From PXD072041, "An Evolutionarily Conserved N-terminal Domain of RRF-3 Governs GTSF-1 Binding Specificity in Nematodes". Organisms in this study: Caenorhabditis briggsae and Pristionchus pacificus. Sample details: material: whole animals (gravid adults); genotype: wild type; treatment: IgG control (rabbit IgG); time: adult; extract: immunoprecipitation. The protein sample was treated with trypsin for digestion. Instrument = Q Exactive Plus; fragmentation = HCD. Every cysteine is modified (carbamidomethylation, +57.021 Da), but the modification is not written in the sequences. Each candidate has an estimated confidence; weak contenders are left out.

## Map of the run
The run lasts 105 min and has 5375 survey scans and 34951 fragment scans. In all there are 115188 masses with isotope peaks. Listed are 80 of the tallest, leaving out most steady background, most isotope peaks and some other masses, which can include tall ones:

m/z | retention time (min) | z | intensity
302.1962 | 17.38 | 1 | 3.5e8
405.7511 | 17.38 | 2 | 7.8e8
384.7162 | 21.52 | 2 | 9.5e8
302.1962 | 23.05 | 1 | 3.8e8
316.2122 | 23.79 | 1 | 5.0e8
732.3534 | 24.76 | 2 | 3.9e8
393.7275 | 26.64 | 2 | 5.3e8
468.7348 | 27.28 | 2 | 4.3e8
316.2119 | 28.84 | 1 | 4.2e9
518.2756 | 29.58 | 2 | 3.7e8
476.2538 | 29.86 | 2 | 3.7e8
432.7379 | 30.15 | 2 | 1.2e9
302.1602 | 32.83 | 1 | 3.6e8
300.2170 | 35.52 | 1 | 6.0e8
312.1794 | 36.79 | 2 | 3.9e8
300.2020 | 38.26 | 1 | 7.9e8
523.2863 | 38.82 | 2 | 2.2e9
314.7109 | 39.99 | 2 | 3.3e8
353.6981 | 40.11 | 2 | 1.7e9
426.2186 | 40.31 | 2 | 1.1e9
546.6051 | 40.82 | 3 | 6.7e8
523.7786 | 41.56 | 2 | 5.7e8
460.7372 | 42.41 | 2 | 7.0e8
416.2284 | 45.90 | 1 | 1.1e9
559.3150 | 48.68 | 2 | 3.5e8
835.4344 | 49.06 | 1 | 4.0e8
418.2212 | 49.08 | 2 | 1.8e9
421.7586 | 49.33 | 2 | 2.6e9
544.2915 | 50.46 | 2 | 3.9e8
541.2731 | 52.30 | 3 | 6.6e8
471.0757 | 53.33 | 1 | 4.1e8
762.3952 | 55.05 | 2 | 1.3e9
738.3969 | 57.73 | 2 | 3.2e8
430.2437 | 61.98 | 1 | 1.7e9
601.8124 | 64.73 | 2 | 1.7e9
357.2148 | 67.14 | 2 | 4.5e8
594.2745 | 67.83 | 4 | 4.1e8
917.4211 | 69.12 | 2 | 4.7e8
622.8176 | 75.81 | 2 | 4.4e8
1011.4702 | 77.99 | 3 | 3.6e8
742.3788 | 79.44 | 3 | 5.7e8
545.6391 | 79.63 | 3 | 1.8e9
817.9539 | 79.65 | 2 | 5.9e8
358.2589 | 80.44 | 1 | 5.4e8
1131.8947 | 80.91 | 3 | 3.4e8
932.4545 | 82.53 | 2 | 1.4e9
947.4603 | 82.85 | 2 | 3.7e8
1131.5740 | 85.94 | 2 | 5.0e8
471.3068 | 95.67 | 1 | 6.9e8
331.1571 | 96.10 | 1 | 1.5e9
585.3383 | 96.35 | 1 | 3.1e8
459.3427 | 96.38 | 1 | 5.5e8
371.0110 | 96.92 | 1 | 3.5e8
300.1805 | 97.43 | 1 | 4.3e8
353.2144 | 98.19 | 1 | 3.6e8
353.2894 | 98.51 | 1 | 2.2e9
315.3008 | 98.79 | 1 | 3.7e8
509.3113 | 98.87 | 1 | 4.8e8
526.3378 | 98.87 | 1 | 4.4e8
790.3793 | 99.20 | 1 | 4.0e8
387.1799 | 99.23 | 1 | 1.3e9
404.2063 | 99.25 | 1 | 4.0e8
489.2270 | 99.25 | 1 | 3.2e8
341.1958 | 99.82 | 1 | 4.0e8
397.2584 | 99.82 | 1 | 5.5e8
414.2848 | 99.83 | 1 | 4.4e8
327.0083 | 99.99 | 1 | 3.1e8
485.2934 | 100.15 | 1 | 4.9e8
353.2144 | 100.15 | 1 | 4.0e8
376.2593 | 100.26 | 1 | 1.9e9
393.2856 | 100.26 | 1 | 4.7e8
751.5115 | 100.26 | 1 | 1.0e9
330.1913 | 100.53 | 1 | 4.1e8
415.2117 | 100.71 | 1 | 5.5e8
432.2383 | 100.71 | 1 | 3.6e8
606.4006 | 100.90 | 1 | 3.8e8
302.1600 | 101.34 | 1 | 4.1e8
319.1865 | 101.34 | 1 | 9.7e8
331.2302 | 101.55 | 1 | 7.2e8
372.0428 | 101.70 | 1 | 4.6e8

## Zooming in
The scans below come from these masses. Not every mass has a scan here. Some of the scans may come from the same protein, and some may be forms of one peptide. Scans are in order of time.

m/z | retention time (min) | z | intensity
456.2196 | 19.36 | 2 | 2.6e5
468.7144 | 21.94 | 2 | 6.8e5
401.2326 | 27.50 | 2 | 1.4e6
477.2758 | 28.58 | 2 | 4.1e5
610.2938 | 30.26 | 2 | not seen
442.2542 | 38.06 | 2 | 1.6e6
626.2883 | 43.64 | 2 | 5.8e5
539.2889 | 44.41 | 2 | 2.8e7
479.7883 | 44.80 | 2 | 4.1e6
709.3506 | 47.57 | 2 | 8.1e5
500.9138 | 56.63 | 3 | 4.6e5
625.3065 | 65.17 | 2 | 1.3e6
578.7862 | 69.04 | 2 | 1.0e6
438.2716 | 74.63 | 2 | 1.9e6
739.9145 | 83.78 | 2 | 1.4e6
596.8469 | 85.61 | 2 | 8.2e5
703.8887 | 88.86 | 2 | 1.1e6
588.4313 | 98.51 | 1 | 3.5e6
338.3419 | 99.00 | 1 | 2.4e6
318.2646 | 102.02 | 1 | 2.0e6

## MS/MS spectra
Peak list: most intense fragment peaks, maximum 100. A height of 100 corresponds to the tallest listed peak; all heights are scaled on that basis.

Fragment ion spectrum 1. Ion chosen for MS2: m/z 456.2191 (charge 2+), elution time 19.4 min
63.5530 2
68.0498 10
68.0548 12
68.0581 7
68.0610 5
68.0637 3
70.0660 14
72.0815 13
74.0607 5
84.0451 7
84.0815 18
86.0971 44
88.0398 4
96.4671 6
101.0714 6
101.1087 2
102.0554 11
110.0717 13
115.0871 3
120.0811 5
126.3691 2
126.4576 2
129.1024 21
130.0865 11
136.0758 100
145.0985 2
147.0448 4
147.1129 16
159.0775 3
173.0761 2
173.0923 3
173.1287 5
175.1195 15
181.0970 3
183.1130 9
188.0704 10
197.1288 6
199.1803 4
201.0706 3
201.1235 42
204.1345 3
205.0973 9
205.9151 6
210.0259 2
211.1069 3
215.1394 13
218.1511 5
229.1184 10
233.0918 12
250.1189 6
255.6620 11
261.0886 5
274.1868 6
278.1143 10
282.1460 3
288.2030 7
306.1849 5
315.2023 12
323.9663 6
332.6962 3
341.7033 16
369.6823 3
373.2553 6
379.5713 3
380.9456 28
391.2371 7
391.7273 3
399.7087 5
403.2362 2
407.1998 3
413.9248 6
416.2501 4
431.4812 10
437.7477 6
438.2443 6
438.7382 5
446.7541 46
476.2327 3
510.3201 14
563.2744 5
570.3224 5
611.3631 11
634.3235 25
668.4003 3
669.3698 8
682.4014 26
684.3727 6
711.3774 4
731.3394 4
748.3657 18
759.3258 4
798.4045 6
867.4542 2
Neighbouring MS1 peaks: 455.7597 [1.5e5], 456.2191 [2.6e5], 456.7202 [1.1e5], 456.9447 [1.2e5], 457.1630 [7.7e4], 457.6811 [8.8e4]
Top hit: YNAM(ox)TPAK, 0.99
From: Dehydrogenase (WBGene00091416, A0A8R1Y821, Pristionchus pacificus)
Fragment assignments:
136.0758 imm Y
201.1235 y2-NH3
634.3235 y6
129.1024 y1-H2O
748.3657 y7
84.0815 imm K-NH3
147.1129 y1
70.0660 imm P
315.2023 y3
130.0865 y1-NH3
278.1143 b2
250.1189 a2
684.3727 y7-CH4SO
74.0607 imm T
261.0886 b2-NH3
218.1511 y2
570.3224 y6-CH4SO
731.3394 y7-NH3
416.2501 y4
282.1460 y5(2+)
101.1087 imm K

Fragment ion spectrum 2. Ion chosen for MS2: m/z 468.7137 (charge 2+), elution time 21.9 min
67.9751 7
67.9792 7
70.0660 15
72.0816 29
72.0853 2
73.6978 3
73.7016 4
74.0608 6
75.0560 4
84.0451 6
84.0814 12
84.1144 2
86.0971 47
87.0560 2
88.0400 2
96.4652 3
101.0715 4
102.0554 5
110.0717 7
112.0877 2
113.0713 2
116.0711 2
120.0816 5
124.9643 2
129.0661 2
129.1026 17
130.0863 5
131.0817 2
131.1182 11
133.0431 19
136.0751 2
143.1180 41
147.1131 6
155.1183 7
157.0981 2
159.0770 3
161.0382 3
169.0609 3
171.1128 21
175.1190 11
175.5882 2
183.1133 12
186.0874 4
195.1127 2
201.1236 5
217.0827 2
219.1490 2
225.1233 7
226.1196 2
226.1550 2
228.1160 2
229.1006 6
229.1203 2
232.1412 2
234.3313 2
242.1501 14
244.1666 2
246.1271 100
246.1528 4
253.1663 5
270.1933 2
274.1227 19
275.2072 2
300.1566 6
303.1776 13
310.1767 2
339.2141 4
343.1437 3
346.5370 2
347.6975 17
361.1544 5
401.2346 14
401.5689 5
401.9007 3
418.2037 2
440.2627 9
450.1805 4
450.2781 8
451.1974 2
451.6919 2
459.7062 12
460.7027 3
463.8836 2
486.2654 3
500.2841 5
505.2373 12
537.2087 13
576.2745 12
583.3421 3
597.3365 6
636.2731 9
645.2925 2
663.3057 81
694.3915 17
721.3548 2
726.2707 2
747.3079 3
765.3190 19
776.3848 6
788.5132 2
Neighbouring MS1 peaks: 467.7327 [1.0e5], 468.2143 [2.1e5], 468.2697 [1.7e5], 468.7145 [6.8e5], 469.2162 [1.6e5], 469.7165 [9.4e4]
Top hit: CLSASDAGR, 0.99
From: Catalase (WBGene00108140, A0A2A6CYY9, Pristionchus pacificus)
Fragment assignments:
246.1271 a2
663.3057 y7
86.0971 imm L/I
133.0431 a1
274.1227 b2
303.1776 y3
576.2745 y6
459.7062 parent-H2O(2+)
505.2373 y5
183.1133 internal LS-H2O
175.1190 y1
776.3848 y8
201.1236 internal LS
361.1544 b3
101.0715 internal AG-CO
343.1437 b3-H2O
159.0770 internal SA
88.0400 imm D
645.2925 y7-H2O
418.2037 y4
232.1412 y2
129.0661 internal AG
131.0817 internal SA-CO
112.0877 imm R-NH3

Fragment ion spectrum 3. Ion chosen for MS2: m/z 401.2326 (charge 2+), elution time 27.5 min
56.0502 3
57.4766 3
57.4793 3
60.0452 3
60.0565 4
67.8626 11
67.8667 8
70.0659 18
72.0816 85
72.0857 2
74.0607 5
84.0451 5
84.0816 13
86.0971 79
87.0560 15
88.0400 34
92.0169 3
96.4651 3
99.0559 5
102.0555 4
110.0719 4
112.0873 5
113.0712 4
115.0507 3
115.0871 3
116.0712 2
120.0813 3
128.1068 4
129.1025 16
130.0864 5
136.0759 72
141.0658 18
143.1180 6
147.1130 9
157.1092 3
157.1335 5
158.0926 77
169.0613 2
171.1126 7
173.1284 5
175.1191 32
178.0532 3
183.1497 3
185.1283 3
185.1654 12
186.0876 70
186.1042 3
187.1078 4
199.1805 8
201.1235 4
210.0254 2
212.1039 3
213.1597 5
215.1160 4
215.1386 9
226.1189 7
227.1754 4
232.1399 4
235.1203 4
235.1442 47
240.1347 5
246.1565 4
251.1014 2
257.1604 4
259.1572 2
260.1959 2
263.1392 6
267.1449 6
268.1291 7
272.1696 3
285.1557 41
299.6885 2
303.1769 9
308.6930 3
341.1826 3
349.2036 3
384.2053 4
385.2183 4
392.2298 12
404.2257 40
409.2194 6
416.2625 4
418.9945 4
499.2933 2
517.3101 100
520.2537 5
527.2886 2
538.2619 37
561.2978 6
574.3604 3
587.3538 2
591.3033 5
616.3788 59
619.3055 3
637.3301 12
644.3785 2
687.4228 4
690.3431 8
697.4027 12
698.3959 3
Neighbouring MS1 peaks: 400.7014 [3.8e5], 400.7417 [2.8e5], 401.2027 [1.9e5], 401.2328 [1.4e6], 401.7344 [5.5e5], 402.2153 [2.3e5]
Top hit: NAVLTAGR, 0.99
From: Catalase (WBGene00108140, A0A2A6CYY9, Pristionchus pacificus)
Fragment assignments:
517.3101 y5
72.0816 imm V
86.0971 imm L/I
158.0926 a2
186.0876 b2
616.3788 y6
285.1557 b3
404.2257 y4
175.1191 y1
87.0560 a1
392.2298 parent-H2O(2+)
185.1654 internal VL-CO
303.1769 y3
215.1386 internal LT
171.1126 internal AV
268.1291 b3-NH3
267.1449 b3-H2O
143.1180 internal AV-CO
112.0873 imm R-NH3
213.1597 internal VL
74.0607 imm T
232.1399 y2
257.1604 a3
215.1160 y2-NH3
157.1092 y1-H2O
308.6930 y6(2+)
169.0613 b2-NH3
299.6885 y6-H2O(2+)
259.1572 y5(2+)
499.2933 b5

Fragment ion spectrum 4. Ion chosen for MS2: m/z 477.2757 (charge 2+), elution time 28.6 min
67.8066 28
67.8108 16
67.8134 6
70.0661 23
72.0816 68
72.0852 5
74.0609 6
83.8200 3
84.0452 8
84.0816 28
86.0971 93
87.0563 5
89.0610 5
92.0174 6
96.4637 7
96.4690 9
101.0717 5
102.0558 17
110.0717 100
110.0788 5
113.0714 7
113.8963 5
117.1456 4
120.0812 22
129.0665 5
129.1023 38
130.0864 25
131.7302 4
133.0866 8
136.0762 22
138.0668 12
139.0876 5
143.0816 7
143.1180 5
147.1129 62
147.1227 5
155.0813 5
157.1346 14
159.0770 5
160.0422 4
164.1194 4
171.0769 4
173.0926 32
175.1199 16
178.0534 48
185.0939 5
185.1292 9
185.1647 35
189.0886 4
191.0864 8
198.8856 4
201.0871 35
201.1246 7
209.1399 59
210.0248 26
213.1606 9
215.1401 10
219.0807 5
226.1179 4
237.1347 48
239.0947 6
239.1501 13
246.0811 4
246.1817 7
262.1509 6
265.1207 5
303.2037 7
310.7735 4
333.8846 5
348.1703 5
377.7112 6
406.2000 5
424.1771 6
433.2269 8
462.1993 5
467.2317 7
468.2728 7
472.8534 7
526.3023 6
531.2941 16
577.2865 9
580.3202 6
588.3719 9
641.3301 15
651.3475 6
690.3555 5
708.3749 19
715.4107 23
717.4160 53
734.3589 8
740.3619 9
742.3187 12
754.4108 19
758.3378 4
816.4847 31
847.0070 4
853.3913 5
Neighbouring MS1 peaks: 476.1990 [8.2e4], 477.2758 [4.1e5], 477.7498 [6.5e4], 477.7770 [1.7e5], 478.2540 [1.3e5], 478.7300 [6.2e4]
Top hit: HVETLAGVK, 0.99
From: Coronin (WBGene00090493, A0A2A6BPA3, Pristionchus pacificus)
Fragment assignments:
110.0717 imm H
86.0971 imm L/I
72.0816 imm V
147.1129 y1
209.1399 a2
717.4160 y7
237.1347 b2
129.1023 y1-H2O
816.4847 y8
84.0816 imm K-NH3
130.0864 y1-NH3
708.3749 b7
102.0558 imm E
157.1346 internal LA-CO
215.1401 internal TL
185.1292 internal LA
588.3719 y6
84.0452 imm E-H2O
246.1817 y2
303.2037 y3
468.2728 parent-H2O(2+)
467.2317 b4
651.3475 b6
74.0609 imm T
101.0717 internal AG-CO
129.0665 internal AG
348.1703 b3-H2O
690.3555 b7-H2O

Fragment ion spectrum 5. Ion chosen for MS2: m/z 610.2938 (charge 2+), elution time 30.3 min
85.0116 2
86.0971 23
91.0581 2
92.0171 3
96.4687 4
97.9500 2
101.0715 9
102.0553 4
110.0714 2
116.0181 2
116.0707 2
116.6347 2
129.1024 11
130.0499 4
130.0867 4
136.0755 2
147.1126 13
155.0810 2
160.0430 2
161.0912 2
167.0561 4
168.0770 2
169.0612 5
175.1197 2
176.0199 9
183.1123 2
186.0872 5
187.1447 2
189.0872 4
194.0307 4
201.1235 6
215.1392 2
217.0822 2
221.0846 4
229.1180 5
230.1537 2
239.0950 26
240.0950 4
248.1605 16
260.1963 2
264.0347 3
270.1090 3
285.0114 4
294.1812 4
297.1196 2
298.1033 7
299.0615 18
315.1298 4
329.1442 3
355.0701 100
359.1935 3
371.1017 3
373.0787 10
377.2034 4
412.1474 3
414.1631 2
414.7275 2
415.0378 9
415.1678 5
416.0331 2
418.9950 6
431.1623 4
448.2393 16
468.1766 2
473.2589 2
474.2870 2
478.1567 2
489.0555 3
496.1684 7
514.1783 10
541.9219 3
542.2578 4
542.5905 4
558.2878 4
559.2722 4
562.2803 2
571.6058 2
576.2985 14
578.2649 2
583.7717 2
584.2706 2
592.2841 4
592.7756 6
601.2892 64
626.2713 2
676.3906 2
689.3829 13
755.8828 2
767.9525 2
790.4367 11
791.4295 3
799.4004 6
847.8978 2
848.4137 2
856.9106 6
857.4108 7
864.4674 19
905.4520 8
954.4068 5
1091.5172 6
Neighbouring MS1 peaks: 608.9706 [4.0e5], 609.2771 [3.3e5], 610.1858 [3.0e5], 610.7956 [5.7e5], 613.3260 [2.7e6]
Top hit: QGEDTLQAETK, 0.99
From: Dehydrogenase (WBGene00091416, A0A8R1Y821, Pristionchus pacificus)
Fragment assignments:
601.2892 parent-H2O(2+)
86.0971 imm L/I
248.1605 y2
448.2393 y4
576.2985 y5
147.1126 y1
689.3829 y6
129.1024 y1-H2O
790.4367 y7
514.1783 b5-NH3
101.0715 a1
905.4520 y8
298.1033 b3-NH3
1091.5172 y10
169.0612 b2-NH3
186.0872 b2
954.4068 b9-H2O
377.2034 y3
102.0553 imm E
559.2722 y5-NH3
130.0867 y1-NH3
558.2878 y5-H2O
315.1298 b3
412.1474 b4-H2O
359.1935 y3-H2O
329.1442 internal QAE
168.0770 b2-H2O
626.2713 b6-H2O
297.1196 b3-H2O

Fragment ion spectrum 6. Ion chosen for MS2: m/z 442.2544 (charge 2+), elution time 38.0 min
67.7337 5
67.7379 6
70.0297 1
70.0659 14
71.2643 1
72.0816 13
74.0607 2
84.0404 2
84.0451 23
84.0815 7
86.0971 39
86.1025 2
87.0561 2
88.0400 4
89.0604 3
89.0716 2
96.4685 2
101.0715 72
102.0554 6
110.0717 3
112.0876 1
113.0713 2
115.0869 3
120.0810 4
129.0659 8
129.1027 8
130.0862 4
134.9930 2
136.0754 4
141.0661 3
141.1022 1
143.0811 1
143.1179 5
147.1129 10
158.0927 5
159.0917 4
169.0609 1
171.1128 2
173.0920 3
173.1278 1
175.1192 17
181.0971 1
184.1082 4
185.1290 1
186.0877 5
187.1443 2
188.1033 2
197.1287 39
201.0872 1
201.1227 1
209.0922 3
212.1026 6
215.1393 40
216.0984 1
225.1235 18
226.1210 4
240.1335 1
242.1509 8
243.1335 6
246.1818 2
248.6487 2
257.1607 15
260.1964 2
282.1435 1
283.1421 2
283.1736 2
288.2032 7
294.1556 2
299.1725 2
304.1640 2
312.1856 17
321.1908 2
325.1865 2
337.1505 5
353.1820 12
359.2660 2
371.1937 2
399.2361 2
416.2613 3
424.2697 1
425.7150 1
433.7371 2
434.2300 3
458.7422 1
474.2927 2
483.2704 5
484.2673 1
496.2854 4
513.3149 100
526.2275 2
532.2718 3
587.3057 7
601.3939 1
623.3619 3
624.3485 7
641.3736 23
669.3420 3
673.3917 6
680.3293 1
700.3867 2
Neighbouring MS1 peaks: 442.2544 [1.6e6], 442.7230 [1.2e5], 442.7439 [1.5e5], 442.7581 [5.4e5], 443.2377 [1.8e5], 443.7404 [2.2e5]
Top hit: EIQPQLR, 0.98
From: Signal recognition particle subunit SRP68 (WBGene00108580, A0A2A6CSX7, Pristionchus pacificus)
Fragment assignments:
513.3149 y4
101.0715 imm Q
215.1393 a2
86.0971 imm L/I
84.0451 imm E-H2O
641.3736 y5
225.1235 b2-H2O
175.1192 y1
257.1607 y4(2+)
70.0659 imm P
353.1820 b3-H2O
242.1509 internal IQ
288.2032 y2
624.3485 y5-NH3
102.0554 a1
243.1335 b2
158.0927 y1-NH3
496.2854 y4-NH3
226.1210 internal QP
416.2613 y3
399.2361 y3-NH3
433.7371 parent-NH3(2+)
321.1908 y5(2+)
248.6487 y4-NH3(2+)
371.1937 b3
112.0876 imm R-NH3

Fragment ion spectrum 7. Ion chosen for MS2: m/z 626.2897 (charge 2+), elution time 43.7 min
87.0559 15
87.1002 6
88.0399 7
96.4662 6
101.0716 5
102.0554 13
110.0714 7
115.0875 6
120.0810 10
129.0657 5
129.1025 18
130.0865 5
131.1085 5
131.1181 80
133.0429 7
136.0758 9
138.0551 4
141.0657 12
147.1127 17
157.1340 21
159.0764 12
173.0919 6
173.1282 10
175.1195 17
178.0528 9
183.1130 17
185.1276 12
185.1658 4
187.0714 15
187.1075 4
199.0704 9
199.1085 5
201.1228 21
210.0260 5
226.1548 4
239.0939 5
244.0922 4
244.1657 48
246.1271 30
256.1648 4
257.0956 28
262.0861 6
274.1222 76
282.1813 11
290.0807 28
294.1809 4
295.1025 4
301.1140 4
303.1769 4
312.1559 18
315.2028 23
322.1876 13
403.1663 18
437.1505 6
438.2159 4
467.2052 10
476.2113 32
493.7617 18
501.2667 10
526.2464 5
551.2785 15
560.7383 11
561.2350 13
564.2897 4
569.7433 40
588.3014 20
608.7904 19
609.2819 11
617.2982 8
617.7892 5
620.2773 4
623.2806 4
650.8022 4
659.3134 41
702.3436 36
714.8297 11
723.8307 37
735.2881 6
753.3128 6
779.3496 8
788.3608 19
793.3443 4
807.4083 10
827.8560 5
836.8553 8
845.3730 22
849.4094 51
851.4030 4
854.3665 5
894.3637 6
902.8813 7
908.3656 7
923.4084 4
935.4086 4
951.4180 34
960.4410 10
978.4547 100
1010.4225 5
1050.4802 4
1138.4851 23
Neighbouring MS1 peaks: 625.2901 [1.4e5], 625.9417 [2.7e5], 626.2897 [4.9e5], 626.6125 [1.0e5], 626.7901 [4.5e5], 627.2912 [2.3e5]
Top hit: LCEFNSGEAPK, 0.99
From: Signal recognition particle subunit SRP68 (WBGene00108580, A0A2A6CSX7, Pristionchus pacificus)
Fragment assignments:
978.4547 y9
274.1222 b2
849.4094 y8
244.1657 y2
569.7433 y10(2+)
702.3436 y7
246.1271 a2
1138.4851 y10
315.2028 y3
588.3014 y6
403.1663 b3
129.1025 y1-H2O
147.1127 y1
87.0559 imm N
561.2350 y10-NH3(2+)
102.0554 imm E
560.7383 y10-H2O(2+)
960.4410 y9-H2O
120.0810 imm F
501.2667 y5
133.0429 imm C(cam)
437.1505 internal CEF
130.0865 y1-NH3
226.1548 y2-H2O

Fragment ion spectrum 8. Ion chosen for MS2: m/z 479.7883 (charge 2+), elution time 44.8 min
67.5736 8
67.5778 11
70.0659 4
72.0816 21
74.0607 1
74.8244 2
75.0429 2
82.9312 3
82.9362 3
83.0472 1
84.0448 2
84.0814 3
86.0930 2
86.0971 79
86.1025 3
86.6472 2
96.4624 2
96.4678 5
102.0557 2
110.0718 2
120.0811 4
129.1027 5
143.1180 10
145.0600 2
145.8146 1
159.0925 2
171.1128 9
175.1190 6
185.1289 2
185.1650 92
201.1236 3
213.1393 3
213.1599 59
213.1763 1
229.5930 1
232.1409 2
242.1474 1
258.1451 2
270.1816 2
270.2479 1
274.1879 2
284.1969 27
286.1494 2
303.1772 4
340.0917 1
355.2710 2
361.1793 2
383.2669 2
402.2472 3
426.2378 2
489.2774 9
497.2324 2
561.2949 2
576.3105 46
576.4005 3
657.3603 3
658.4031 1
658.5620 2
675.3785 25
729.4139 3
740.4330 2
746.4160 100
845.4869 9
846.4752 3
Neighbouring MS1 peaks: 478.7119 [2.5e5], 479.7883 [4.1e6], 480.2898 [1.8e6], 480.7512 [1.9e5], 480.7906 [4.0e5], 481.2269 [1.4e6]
Top hit: IVAVSSVAGR, 0.99
From: Dehydrogenase (WBGene00091416, A0A8R1Y821, Pristionchus pacificus)
Fragment assignments:
746.4160 y8
185.1650 a2
86.0971 imm L/I
213.1599 b2
576.3105 y6
284.1969 b3
675.3785 y7
72.0816 imm V
143.1180 internal VA-CO
489.2774 y5
171.1128 internal VA
845.4869 y9
175.1190 y1
303.1772 y3
402.2472 y4
355.2710 a4
232.1409 y2
270.1816 internal VAV
383.2669 b4
258.1451 internal AVS
286.1494 y3-NH3

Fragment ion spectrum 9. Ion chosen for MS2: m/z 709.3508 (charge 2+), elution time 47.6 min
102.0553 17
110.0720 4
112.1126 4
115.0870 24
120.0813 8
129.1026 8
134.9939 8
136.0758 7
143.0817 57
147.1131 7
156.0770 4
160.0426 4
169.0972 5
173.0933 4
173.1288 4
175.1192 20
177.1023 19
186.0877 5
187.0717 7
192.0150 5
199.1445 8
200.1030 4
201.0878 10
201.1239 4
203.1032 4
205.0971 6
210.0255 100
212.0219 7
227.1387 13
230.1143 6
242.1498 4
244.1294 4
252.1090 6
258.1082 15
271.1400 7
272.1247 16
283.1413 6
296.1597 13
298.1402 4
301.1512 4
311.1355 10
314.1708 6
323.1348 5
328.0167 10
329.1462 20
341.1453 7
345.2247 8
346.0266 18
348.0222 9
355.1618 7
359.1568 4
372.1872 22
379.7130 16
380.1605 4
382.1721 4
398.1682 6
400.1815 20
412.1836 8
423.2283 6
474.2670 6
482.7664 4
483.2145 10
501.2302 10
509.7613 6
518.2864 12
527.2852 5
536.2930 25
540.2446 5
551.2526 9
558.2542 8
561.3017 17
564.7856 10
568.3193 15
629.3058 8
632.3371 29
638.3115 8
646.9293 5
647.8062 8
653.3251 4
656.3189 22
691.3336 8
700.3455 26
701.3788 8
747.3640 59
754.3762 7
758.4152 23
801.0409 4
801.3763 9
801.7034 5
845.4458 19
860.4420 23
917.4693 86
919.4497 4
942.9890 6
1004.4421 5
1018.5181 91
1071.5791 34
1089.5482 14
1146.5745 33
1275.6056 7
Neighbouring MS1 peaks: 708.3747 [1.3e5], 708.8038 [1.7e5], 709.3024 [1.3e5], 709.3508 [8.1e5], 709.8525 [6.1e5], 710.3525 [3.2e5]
Top hit: AAEGATGLDASEAVR, 0.99
From: Signal recognition particle subunit SRP68 (WBGene00108580, A0A2A6CSX7, Pristionchus pacificus)
Fragment assignments:
1018.5181 y10
917.4693 y9
747.3640 y7
143.0817 b2
1146.5745 y12
632.3371 y6
700.3455 parent-H2O(2+)
115.0870 a2
860.4420 y8
372.1872 a5
175.1192 y1
329.1462 b4
400.1815 b5
102.0553 imm E
561.3017 y5
272.1247 b3
258.1082 internal AEG
1089.5482 y11
501.2302 b6
311.1355 b4-H2O
564.7856 y12-H2O(2+)
201.0878 internal AE
638.3115 y13(2+)
558.2542 b7
629.3058 y13-H2O(2+)
345.2247 y3
187.0717 internal EG
474.2670 y4
509.7613 y10(2+)
230.1143 internal GAT
540.2446 b7-H2O
359.1568 internal EGAT
382.1721 b5-H2O
301.1512 a4
173.0933 internal AT
653.3251 b8-H2O
244.1294 a3

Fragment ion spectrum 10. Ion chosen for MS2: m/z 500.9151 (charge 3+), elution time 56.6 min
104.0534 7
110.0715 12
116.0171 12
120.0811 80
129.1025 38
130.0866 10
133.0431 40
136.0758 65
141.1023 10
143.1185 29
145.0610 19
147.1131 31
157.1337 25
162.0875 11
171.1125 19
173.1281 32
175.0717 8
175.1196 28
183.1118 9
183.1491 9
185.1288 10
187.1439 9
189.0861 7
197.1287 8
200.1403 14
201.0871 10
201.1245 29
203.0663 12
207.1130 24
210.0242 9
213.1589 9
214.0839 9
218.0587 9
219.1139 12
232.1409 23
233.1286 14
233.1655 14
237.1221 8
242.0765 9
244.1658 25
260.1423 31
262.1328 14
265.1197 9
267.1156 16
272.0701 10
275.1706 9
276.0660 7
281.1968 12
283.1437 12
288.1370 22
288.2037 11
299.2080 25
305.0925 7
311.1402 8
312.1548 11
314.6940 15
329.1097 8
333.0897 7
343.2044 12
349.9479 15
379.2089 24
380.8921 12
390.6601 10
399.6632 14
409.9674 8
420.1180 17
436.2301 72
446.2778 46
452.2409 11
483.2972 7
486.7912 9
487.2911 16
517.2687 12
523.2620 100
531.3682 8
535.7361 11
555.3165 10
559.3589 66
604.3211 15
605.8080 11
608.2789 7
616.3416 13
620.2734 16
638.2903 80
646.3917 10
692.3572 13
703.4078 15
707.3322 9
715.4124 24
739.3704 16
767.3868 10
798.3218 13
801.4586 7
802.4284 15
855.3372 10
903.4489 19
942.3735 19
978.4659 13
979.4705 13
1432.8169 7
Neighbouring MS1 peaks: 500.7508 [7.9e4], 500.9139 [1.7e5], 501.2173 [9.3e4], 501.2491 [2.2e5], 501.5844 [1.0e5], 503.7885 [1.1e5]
Top hit: KAVFISGCDSGFGR, 0.99
From: Dehydrogenase (WBGene00091416, A0A8R1Y821, Pristionchus pacificus)
Fragment assignments:
523.2620 y5
638.2903 y6
120.0811 imm F
436.2301 y4
559.3589 b5
446.2778 b4
133.0431 imm C(cam)
173.1281 internal IS-CO
143.1185 internal AV-CO
201.1245 internal IS
175.1196 y1
299.2080 b3
379.2089 y3
232.1409 y2
942.3735 y9
171.1125 internal AV
145.0610 internal SG
420.1180 internal SGCD
620.2734 y6-H2O
314.6940 b6-H2O(2+)
703.4078 b7
262.1328 y5(2+)
399.6632 y7(2+)
200.1403 b2
798.3218 y7
979.4705 b9 M+1
978.4659 b9
343.2044 b7-H2O(2+)
203.0663 internal DS
281.1968 b3-H2O
855.3372 y8
390.6601 y7-H2O(2+)
646.3917 b6
141.1023 b3-H2O(2+)
183.1118 b2-NH3
218.0587 internal GC
531.3682 a5
175.0717 internal DS-CO
311.1402 y6-NH3(2+)
305.0925 internal SGC
276.0660 internal CD

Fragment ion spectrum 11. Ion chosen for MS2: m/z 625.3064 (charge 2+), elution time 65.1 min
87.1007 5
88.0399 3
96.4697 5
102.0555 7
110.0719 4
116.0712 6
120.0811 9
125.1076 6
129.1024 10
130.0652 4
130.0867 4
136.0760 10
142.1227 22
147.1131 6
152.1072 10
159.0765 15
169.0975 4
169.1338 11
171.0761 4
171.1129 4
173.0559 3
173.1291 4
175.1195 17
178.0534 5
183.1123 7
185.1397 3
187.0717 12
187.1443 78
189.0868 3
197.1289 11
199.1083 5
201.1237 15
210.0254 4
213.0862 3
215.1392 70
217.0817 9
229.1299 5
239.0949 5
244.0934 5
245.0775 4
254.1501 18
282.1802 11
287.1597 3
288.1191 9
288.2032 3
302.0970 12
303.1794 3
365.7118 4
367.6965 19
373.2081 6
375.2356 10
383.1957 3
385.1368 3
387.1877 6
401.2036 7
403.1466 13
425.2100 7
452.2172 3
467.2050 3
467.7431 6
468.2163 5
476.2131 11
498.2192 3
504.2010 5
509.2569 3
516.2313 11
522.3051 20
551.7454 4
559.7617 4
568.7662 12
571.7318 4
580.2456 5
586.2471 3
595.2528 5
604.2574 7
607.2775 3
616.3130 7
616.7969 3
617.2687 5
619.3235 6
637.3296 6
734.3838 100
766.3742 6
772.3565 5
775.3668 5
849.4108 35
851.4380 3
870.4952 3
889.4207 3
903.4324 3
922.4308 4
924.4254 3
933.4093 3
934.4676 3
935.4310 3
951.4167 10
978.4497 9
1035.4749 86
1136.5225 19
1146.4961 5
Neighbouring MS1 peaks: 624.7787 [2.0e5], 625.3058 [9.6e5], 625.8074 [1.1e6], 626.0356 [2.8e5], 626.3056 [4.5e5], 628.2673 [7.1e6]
Top hit: LTGEDPDFSIR, 0.99
From: Catalase (WBGene00108140, A0A2A6CYY9, Pristionchus pacificus)
Fragment assignments:
734.3838 y6
1035.4749 y9
187.1443 a2
215.1392 b2
849.4108 y7
522.3051 y4
1136.5225 y10
367.6965 y6(2+)
254.1501 b3-H2O
175.1195 y1
159.0765 internal TG
201.1237 internal SI
403.1466 internal TGED
568.7662 y10(2+)
302.0970 internal GED
187.0717 internal GE
516.2313 b5
197.1289 b2-H2O
375.2356 y3
288.1191 internal TGE
978.4497 y8
217.0817 internal ED-CO
120.0811 imm F
102.0555 imm E
183.1123 internal SI-H2O
401.2036 b4
425.2100 y7(2+)
637.3296 y5
373.2081 a4
619.3235 y5-H2O
559.7617 y10-H2O(2+)
245.0775 internal ED
173.1291 internal SI-CO
288.2032 y2
498.2192 b5-H2O
88.0399 imm D
383.1957 b4-H2O
616.7969 parent-NH3(2+)
213.0862 internal DP

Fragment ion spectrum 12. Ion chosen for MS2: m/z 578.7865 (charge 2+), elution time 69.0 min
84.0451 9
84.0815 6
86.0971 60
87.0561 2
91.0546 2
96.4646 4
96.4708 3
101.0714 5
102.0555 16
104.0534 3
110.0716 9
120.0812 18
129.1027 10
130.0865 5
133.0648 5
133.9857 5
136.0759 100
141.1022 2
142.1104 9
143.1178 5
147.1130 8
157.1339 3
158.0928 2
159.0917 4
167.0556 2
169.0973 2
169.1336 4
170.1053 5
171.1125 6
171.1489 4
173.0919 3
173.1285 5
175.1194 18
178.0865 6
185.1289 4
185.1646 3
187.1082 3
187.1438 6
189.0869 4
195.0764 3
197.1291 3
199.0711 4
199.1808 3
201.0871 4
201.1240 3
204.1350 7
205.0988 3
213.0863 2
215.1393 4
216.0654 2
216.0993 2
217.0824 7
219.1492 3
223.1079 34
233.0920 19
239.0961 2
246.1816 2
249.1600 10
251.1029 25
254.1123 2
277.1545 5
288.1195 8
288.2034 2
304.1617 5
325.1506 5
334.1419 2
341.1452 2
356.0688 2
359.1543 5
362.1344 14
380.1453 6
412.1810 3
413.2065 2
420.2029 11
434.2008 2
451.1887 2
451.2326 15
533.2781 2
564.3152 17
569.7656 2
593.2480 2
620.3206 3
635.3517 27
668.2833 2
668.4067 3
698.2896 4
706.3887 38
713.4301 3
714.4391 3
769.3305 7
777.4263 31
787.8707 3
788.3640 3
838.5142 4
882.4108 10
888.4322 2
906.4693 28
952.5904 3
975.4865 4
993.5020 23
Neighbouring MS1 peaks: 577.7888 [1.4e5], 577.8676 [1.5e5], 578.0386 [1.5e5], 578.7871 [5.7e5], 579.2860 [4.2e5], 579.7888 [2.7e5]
Top hit: YSEAAALFER, 0.99
From: Signal recognition particle subunit SRP68 (WBGene00108580, A0A2A6CSX7, Pristionchus pacificus)
Fragment assignments:
136.0759 imm Y
86.0971 imm L/I
706.3887 y6
223.1079 a2
777.4263 y7
906.4693 y8
635.3517 y5
251.1029 b2
993.5020 y9
233.0920 b2-H2O
120.0812 imm F
175.1194 y1
564.3152 y4
102.0555 imm E
451.2326 y3
362.1344 b3-H2O
84.0451 imm E-H2O
288.1195 internal SEA
217.0824 internal SE
380.1453 b3
359.1543 internal SEAA
304.1617 y2
201.0871 internal EA
199.0711 internal SE-H2O
185.1289 internal AL
975.4865 y9-H2O
189.0869 internal SE-CO
173.0919 internal EA-CO
157.1339 internal AL-CO
158.0928 y1-NH3
434.2008 y3-NH3

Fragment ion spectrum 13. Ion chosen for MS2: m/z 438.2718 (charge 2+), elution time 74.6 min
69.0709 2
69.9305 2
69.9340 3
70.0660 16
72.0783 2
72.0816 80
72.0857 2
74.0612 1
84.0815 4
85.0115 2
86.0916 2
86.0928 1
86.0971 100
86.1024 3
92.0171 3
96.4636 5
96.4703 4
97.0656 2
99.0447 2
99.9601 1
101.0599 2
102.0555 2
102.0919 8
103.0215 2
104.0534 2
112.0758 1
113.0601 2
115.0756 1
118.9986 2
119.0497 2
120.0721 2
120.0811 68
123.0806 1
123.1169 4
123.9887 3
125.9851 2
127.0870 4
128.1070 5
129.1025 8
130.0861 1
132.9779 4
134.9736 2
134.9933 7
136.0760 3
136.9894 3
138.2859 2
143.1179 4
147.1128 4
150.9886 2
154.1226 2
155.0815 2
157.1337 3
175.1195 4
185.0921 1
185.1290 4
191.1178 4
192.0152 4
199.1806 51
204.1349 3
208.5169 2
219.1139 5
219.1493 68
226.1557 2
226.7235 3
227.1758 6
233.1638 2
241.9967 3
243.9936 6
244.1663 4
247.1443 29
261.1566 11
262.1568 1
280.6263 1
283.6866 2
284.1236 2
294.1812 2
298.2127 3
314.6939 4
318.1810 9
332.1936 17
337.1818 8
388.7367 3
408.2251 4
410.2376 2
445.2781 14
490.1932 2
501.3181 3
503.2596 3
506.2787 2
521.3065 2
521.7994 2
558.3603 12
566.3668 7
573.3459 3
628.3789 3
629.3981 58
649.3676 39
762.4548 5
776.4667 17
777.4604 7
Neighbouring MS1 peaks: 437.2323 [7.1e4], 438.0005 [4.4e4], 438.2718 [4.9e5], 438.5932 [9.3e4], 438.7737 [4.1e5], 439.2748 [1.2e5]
Top hit: VFALLAGGK, 0.99
From: Dehydrogenase (WBGene00091416, A0A8R1Y821, Pristionchus pacificus)
Fragment assignments:
86.0971 imm L/I
72.0816 imm V
120.0811 imm F
219.1493 a2
629.3981 y7
199.1806 internal LL-CO
247.1443 b2
776.4667 y8
332.1936 y4
445.2781 y5
558.3603 y6
261.1566 y3
318.1810 b3
129.1025 y1-H2O
227.1758 internal LL
219.1139 internal FA
84.0815 imm K-NH3
185.1290 internal AL
147.1128 y1
191.1178 internal FA-CO
157.1337 internal AL-CO
204.1349 y2
298.2127 internal ALL
388.7367 y8(2+)
130.0861 y1-NH3

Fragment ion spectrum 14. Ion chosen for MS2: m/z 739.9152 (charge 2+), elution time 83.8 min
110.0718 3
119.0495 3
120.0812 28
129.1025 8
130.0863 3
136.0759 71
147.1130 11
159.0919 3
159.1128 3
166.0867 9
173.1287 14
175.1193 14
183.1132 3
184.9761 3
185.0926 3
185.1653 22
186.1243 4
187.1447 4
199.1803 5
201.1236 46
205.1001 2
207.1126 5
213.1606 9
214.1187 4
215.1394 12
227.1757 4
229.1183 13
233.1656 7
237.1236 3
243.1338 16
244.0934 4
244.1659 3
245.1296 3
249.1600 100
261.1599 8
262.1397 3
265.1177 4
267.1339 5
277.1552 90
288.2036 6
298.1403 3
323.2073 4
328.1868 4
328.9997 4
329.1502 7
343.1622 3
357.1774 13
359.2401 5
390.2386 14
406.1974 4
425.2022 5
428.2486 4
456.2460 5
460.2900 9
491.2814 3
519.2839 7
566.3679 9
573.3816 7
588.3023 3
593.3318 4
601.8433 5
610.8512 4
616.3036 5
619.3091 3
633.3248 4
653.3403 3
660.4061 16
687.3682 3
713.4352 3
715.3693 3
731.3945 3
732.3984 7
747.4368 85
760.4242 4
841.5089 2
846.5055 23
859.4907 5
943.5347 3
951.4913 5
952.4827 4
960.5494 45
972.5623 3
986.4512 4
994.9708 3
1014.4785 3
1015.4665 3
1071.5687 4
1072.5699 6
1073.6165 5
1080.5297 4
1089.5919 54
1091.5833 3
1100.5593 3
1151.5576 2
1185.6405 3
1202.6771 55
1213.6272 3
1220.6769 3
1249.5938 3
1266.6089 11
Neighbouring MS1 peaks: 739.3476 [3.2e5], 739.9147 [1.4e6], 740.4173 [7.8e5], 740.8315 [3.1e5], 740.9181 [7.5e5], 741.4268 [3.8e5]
Top hit: YIIENVSSLTALR, 0.99
From: Signal recognition particle subunit SRP68 (WBGene00108580, A0A2A6CSX7, Pristionchus pacificus)
Fragment assignments:
249.1600 a2
277.1552 b2
747.4368 y7
136.0759 imm Y
1202.6771 y11
1089.5919 y10
201.1236 internal SL
960.5494 y9
846.5055 y8
660.4061 y6
243.1338 internal IE
175.1193 y1
173.1287 internal SL-CO
390.2386 b3
357.1774 internal IEN
215.1394 internal LT
460.2900 y4
519.2839 b4
732.3984 b6
288.2036 y2
1072.5699 y10-NH3
199.1803 internal II-CO
456.2460 internal IENV
359.2401 y3
601.8433 y11(2+)
616.3036 b5-NH3
186.1243 internal NV-CO
633.3248 b5
593.3318 y11-NH3(2+)
187.1447 internal LT-CO
227.1757 internal II
244.0934 internal EN
214.1187 internal NV
343.1622 internal ENV
183.1132 internal SL-H2O
1185.6405 y11-NH3
715.3693 b6-NH3
Probably mixed in: IVDAEWNILYDK (2+), giving y1 147.1130, b2 213.1606, y2 262.1397, b3 328.1868, y3 425.2022, y7 951.4913, y10 1266.6089

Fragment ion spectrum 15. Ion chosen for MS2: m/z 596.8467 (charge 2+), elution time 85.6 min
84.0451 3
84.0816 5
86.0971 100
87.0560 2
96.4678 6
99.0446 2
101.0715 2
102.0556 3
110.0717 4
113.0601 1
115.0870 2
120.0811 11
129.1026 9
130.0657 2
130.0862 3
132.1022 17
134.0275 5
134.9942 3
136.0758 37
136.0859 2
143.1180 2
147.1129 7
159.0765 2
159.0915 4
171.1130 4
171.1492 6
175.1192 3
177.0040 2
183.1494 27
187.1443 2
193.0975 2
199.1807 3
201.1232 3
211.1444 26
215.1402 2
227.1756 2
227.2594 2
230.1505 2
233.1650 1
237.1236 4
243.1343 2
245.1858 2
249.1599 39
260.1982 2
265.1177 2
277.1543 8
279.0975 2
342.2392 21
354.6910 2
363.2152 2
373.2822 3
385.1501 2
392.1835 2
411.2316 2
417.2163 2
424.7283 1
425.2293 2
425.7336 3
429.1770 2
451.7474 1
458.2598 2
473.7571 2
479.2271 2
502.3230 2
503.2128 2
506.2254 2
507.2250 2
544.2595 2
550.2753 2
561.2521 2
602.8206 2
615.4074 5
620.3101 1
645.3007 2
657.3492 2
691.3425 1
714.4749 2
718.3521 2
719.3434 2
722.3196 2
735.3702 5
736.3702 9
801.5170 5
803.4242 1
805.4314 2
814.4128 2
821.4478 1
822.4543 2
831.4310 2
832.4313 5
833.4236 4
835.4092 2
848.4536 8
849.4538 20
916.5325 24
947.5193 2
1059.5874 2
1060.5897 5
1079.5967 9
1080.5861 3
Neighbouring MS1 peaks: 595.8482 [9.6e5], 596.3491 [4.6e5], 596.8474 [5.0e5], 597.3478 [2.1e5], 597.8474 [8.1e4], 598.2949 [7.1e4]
Top hit: LYDSVIEILK, 0.99
From: Signal recognition particle subunit SRP68 (WBGene00108580, A0A2A6CSX7, Pristionchus pacificus)
Fragment assignments:
86.0971 imm L/I
249.1599 a2
136.0758 imm Y
916.5325 y8
129.1026 y1-H2O
1079.5967 y9
277.1543 b2
147.1129 y1
615.4074 y5
84.0816 imm K-NH3
130.0862 y1-NH3
84.0451 imm E-H2O
373.2822 y3
199.1807 internal IL-CO
102.0556 imm E
243.1343 internal IE
502.3230 y4
260.1982 y2
392.1835 b3
279.0975 internal YD
215.1402 internal IE-CO
714.4749 y6
227.1756 internal IL
Probably mixed in: TKIDNYIPIL (2+), giving y1 132.1022, b2 230.1505, y2 245.1858, y3 342.2392, b4 458.2598, b6 735.3702, b7 848.4536

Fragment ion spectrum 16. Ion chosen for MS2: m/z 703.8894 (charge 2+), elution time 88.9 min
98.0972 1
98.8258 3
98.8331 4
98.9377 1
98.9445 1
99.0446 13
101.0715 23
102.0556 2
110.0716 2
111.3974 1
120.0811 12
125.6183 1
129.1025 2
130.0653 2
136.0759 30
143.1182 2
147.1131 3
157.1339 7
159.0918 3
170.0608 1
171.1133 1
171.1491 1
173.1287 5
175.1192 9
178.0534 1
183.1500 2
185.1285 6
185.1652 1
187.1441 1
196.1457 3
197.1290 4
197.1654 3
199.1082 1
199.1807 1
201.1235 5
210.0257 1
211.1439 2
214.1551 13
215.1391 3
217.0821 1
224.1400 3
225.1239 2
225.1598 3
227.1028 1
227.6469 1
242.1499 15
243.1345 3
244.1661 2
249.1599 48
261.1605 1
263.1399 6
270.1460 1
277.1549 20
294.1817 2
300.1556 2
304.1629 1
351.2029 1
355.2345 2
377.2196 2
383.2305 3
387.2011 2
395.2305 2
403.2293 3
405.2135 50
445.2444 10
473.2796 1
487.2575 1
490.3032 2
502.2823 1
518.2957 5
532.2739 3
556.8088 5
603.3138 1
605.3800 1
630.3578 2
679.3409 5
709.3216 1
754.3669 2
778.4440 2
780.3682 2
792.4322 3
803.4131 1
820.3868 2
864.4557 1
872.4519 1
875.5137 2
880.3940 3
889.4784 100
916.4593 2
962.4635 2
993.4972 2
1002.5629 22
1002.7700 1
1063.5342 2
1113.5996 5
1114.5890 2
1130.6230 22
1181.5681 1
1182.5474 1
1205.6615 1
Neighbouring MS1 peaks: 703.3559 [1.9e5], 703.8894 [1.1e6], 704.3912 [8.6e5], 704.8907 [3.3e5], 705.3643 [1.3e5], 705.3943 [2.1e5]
Top hit: YIQLPLFEVER, 0.99
From: Signal recognition particle subunit SRP68 (WBGene00108580, A0A2A6CSX7, Pristionchus pacificus)
Fragment assignments:
889.4784 y7
405.2135 b3
249.1599 a2
136.0759 imm Y
101.0715 imm Q
1130.6230 y9
1002.5629 y8
277.1549 b2
242.1499 internal IQ
214.1551 internal IQ-CO
120.0811 imm F
445.2444 y7(2+)
175.1192 y1
556.8088 y9-H2O(2+)
679.3409 y5
518.2957 b4
1113.5996 y9-NH3
532.2739 y4
792.4322 y6
403.2293 y3
490.3032 a4
211.1439 internal LP
183.1500 internal LP-CO
377.2196 a3
102.0556 imm E
355.2345 internal IQL
387.2011 b3-H2O
304.1629 y2
872.4519 y7-NH3
261.1605 internal LF
487.2575 internal PLFE

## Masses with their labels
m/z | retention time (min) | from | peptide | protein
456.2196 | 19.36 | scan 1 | YNAM(ox)TPAK | Dehydrogenase (A0A8R1Y821)
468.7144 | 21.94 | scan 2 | CLSASDAGR | Catalase (A0A2A6CYY9)
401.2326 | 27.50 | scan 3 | NAVLTAGR | Catalase (A0A2A6CYY9)
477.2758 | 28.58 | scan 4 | HVETLAGVK | Coronin (A0A2A6BPA3)
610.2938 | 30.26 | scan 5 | QGEDTLQAETK | Dehydrogenase (A0A8R1Y821)
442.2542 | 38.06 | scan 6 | EIQPQLR | Signal recognition particle subunit SRP68 (A0A2A6CSX7)
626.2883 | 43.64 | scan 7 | LCEFNSGEAPK | Signal recognition particle subunit SRP68 (A0A2A6CSX7)
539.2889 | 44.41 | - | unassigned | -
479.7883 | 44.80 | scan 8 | IVAVSSVAGR | Dehydrogenase (A0A8R1Y821)
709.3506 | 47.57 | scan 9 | AAEGATGLDASEAVR | Signal recognition particle subunit SRP68 (A0A2A6CSX7)
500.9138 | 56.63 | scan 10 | KAVFISGCDSGFGR | Dehydrogenase (A0A8R1Y821)
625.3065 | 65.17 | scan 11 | LTGEDPDFSIR | Catalase (A0A2A6CYY9)
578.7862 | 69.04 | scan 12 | YSEAAALFER | Signal recognition particle subunit SRP68 (A0A2A6CSX7)
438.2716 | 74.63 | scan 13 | VFALLAGGK | Dehydrogenase (A0A8R1Y821)
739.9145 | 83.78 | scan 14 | YIIENVSSLTALR | Signal recognition particle subunit SRP68 (A0A2A6CSX7)
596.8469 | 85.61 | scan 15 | LYDSVIEILK | Signal recognition particle subunit SRP68 (A0A2A6CSX7)
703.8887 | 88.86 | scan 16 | YIQLPLFEVER | Signal recognition particle subunit SRP68 (A0A2A6CSX7)
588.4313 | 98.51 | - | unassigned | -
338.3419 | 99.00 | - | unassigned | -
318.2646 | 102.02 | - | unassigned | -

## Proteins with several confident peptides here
- Scans 1, 5, 8, 10 and 13: 5 peptides of Dehydrogenase (WBGene00091416, A0A8R1Y821, Pristionchus pacificus). These scans cover residues 46-59, 80-90, 177-186, 246-253 and 325-333 of its 349 residues.
- Scans 2, 3 and 11: 3 peptides of Catalase (WBGene00108140, A0A2A6CYY9, Pristionchus pacificus). These scans cover residues 56-63 and 261-280 of its 1172 residues.
- Scans 6, 7, 9, 12, 14, 15 and 16: 7 peptides of Signal recognition particle subunit SRP68 (WBGene00108580, A0A2A6CSX7, Pristionchus pacificus). These scans cover residues 255-265, 375-392, 513-527, 565-574, 616-625 and 645-657 of its 829 residues.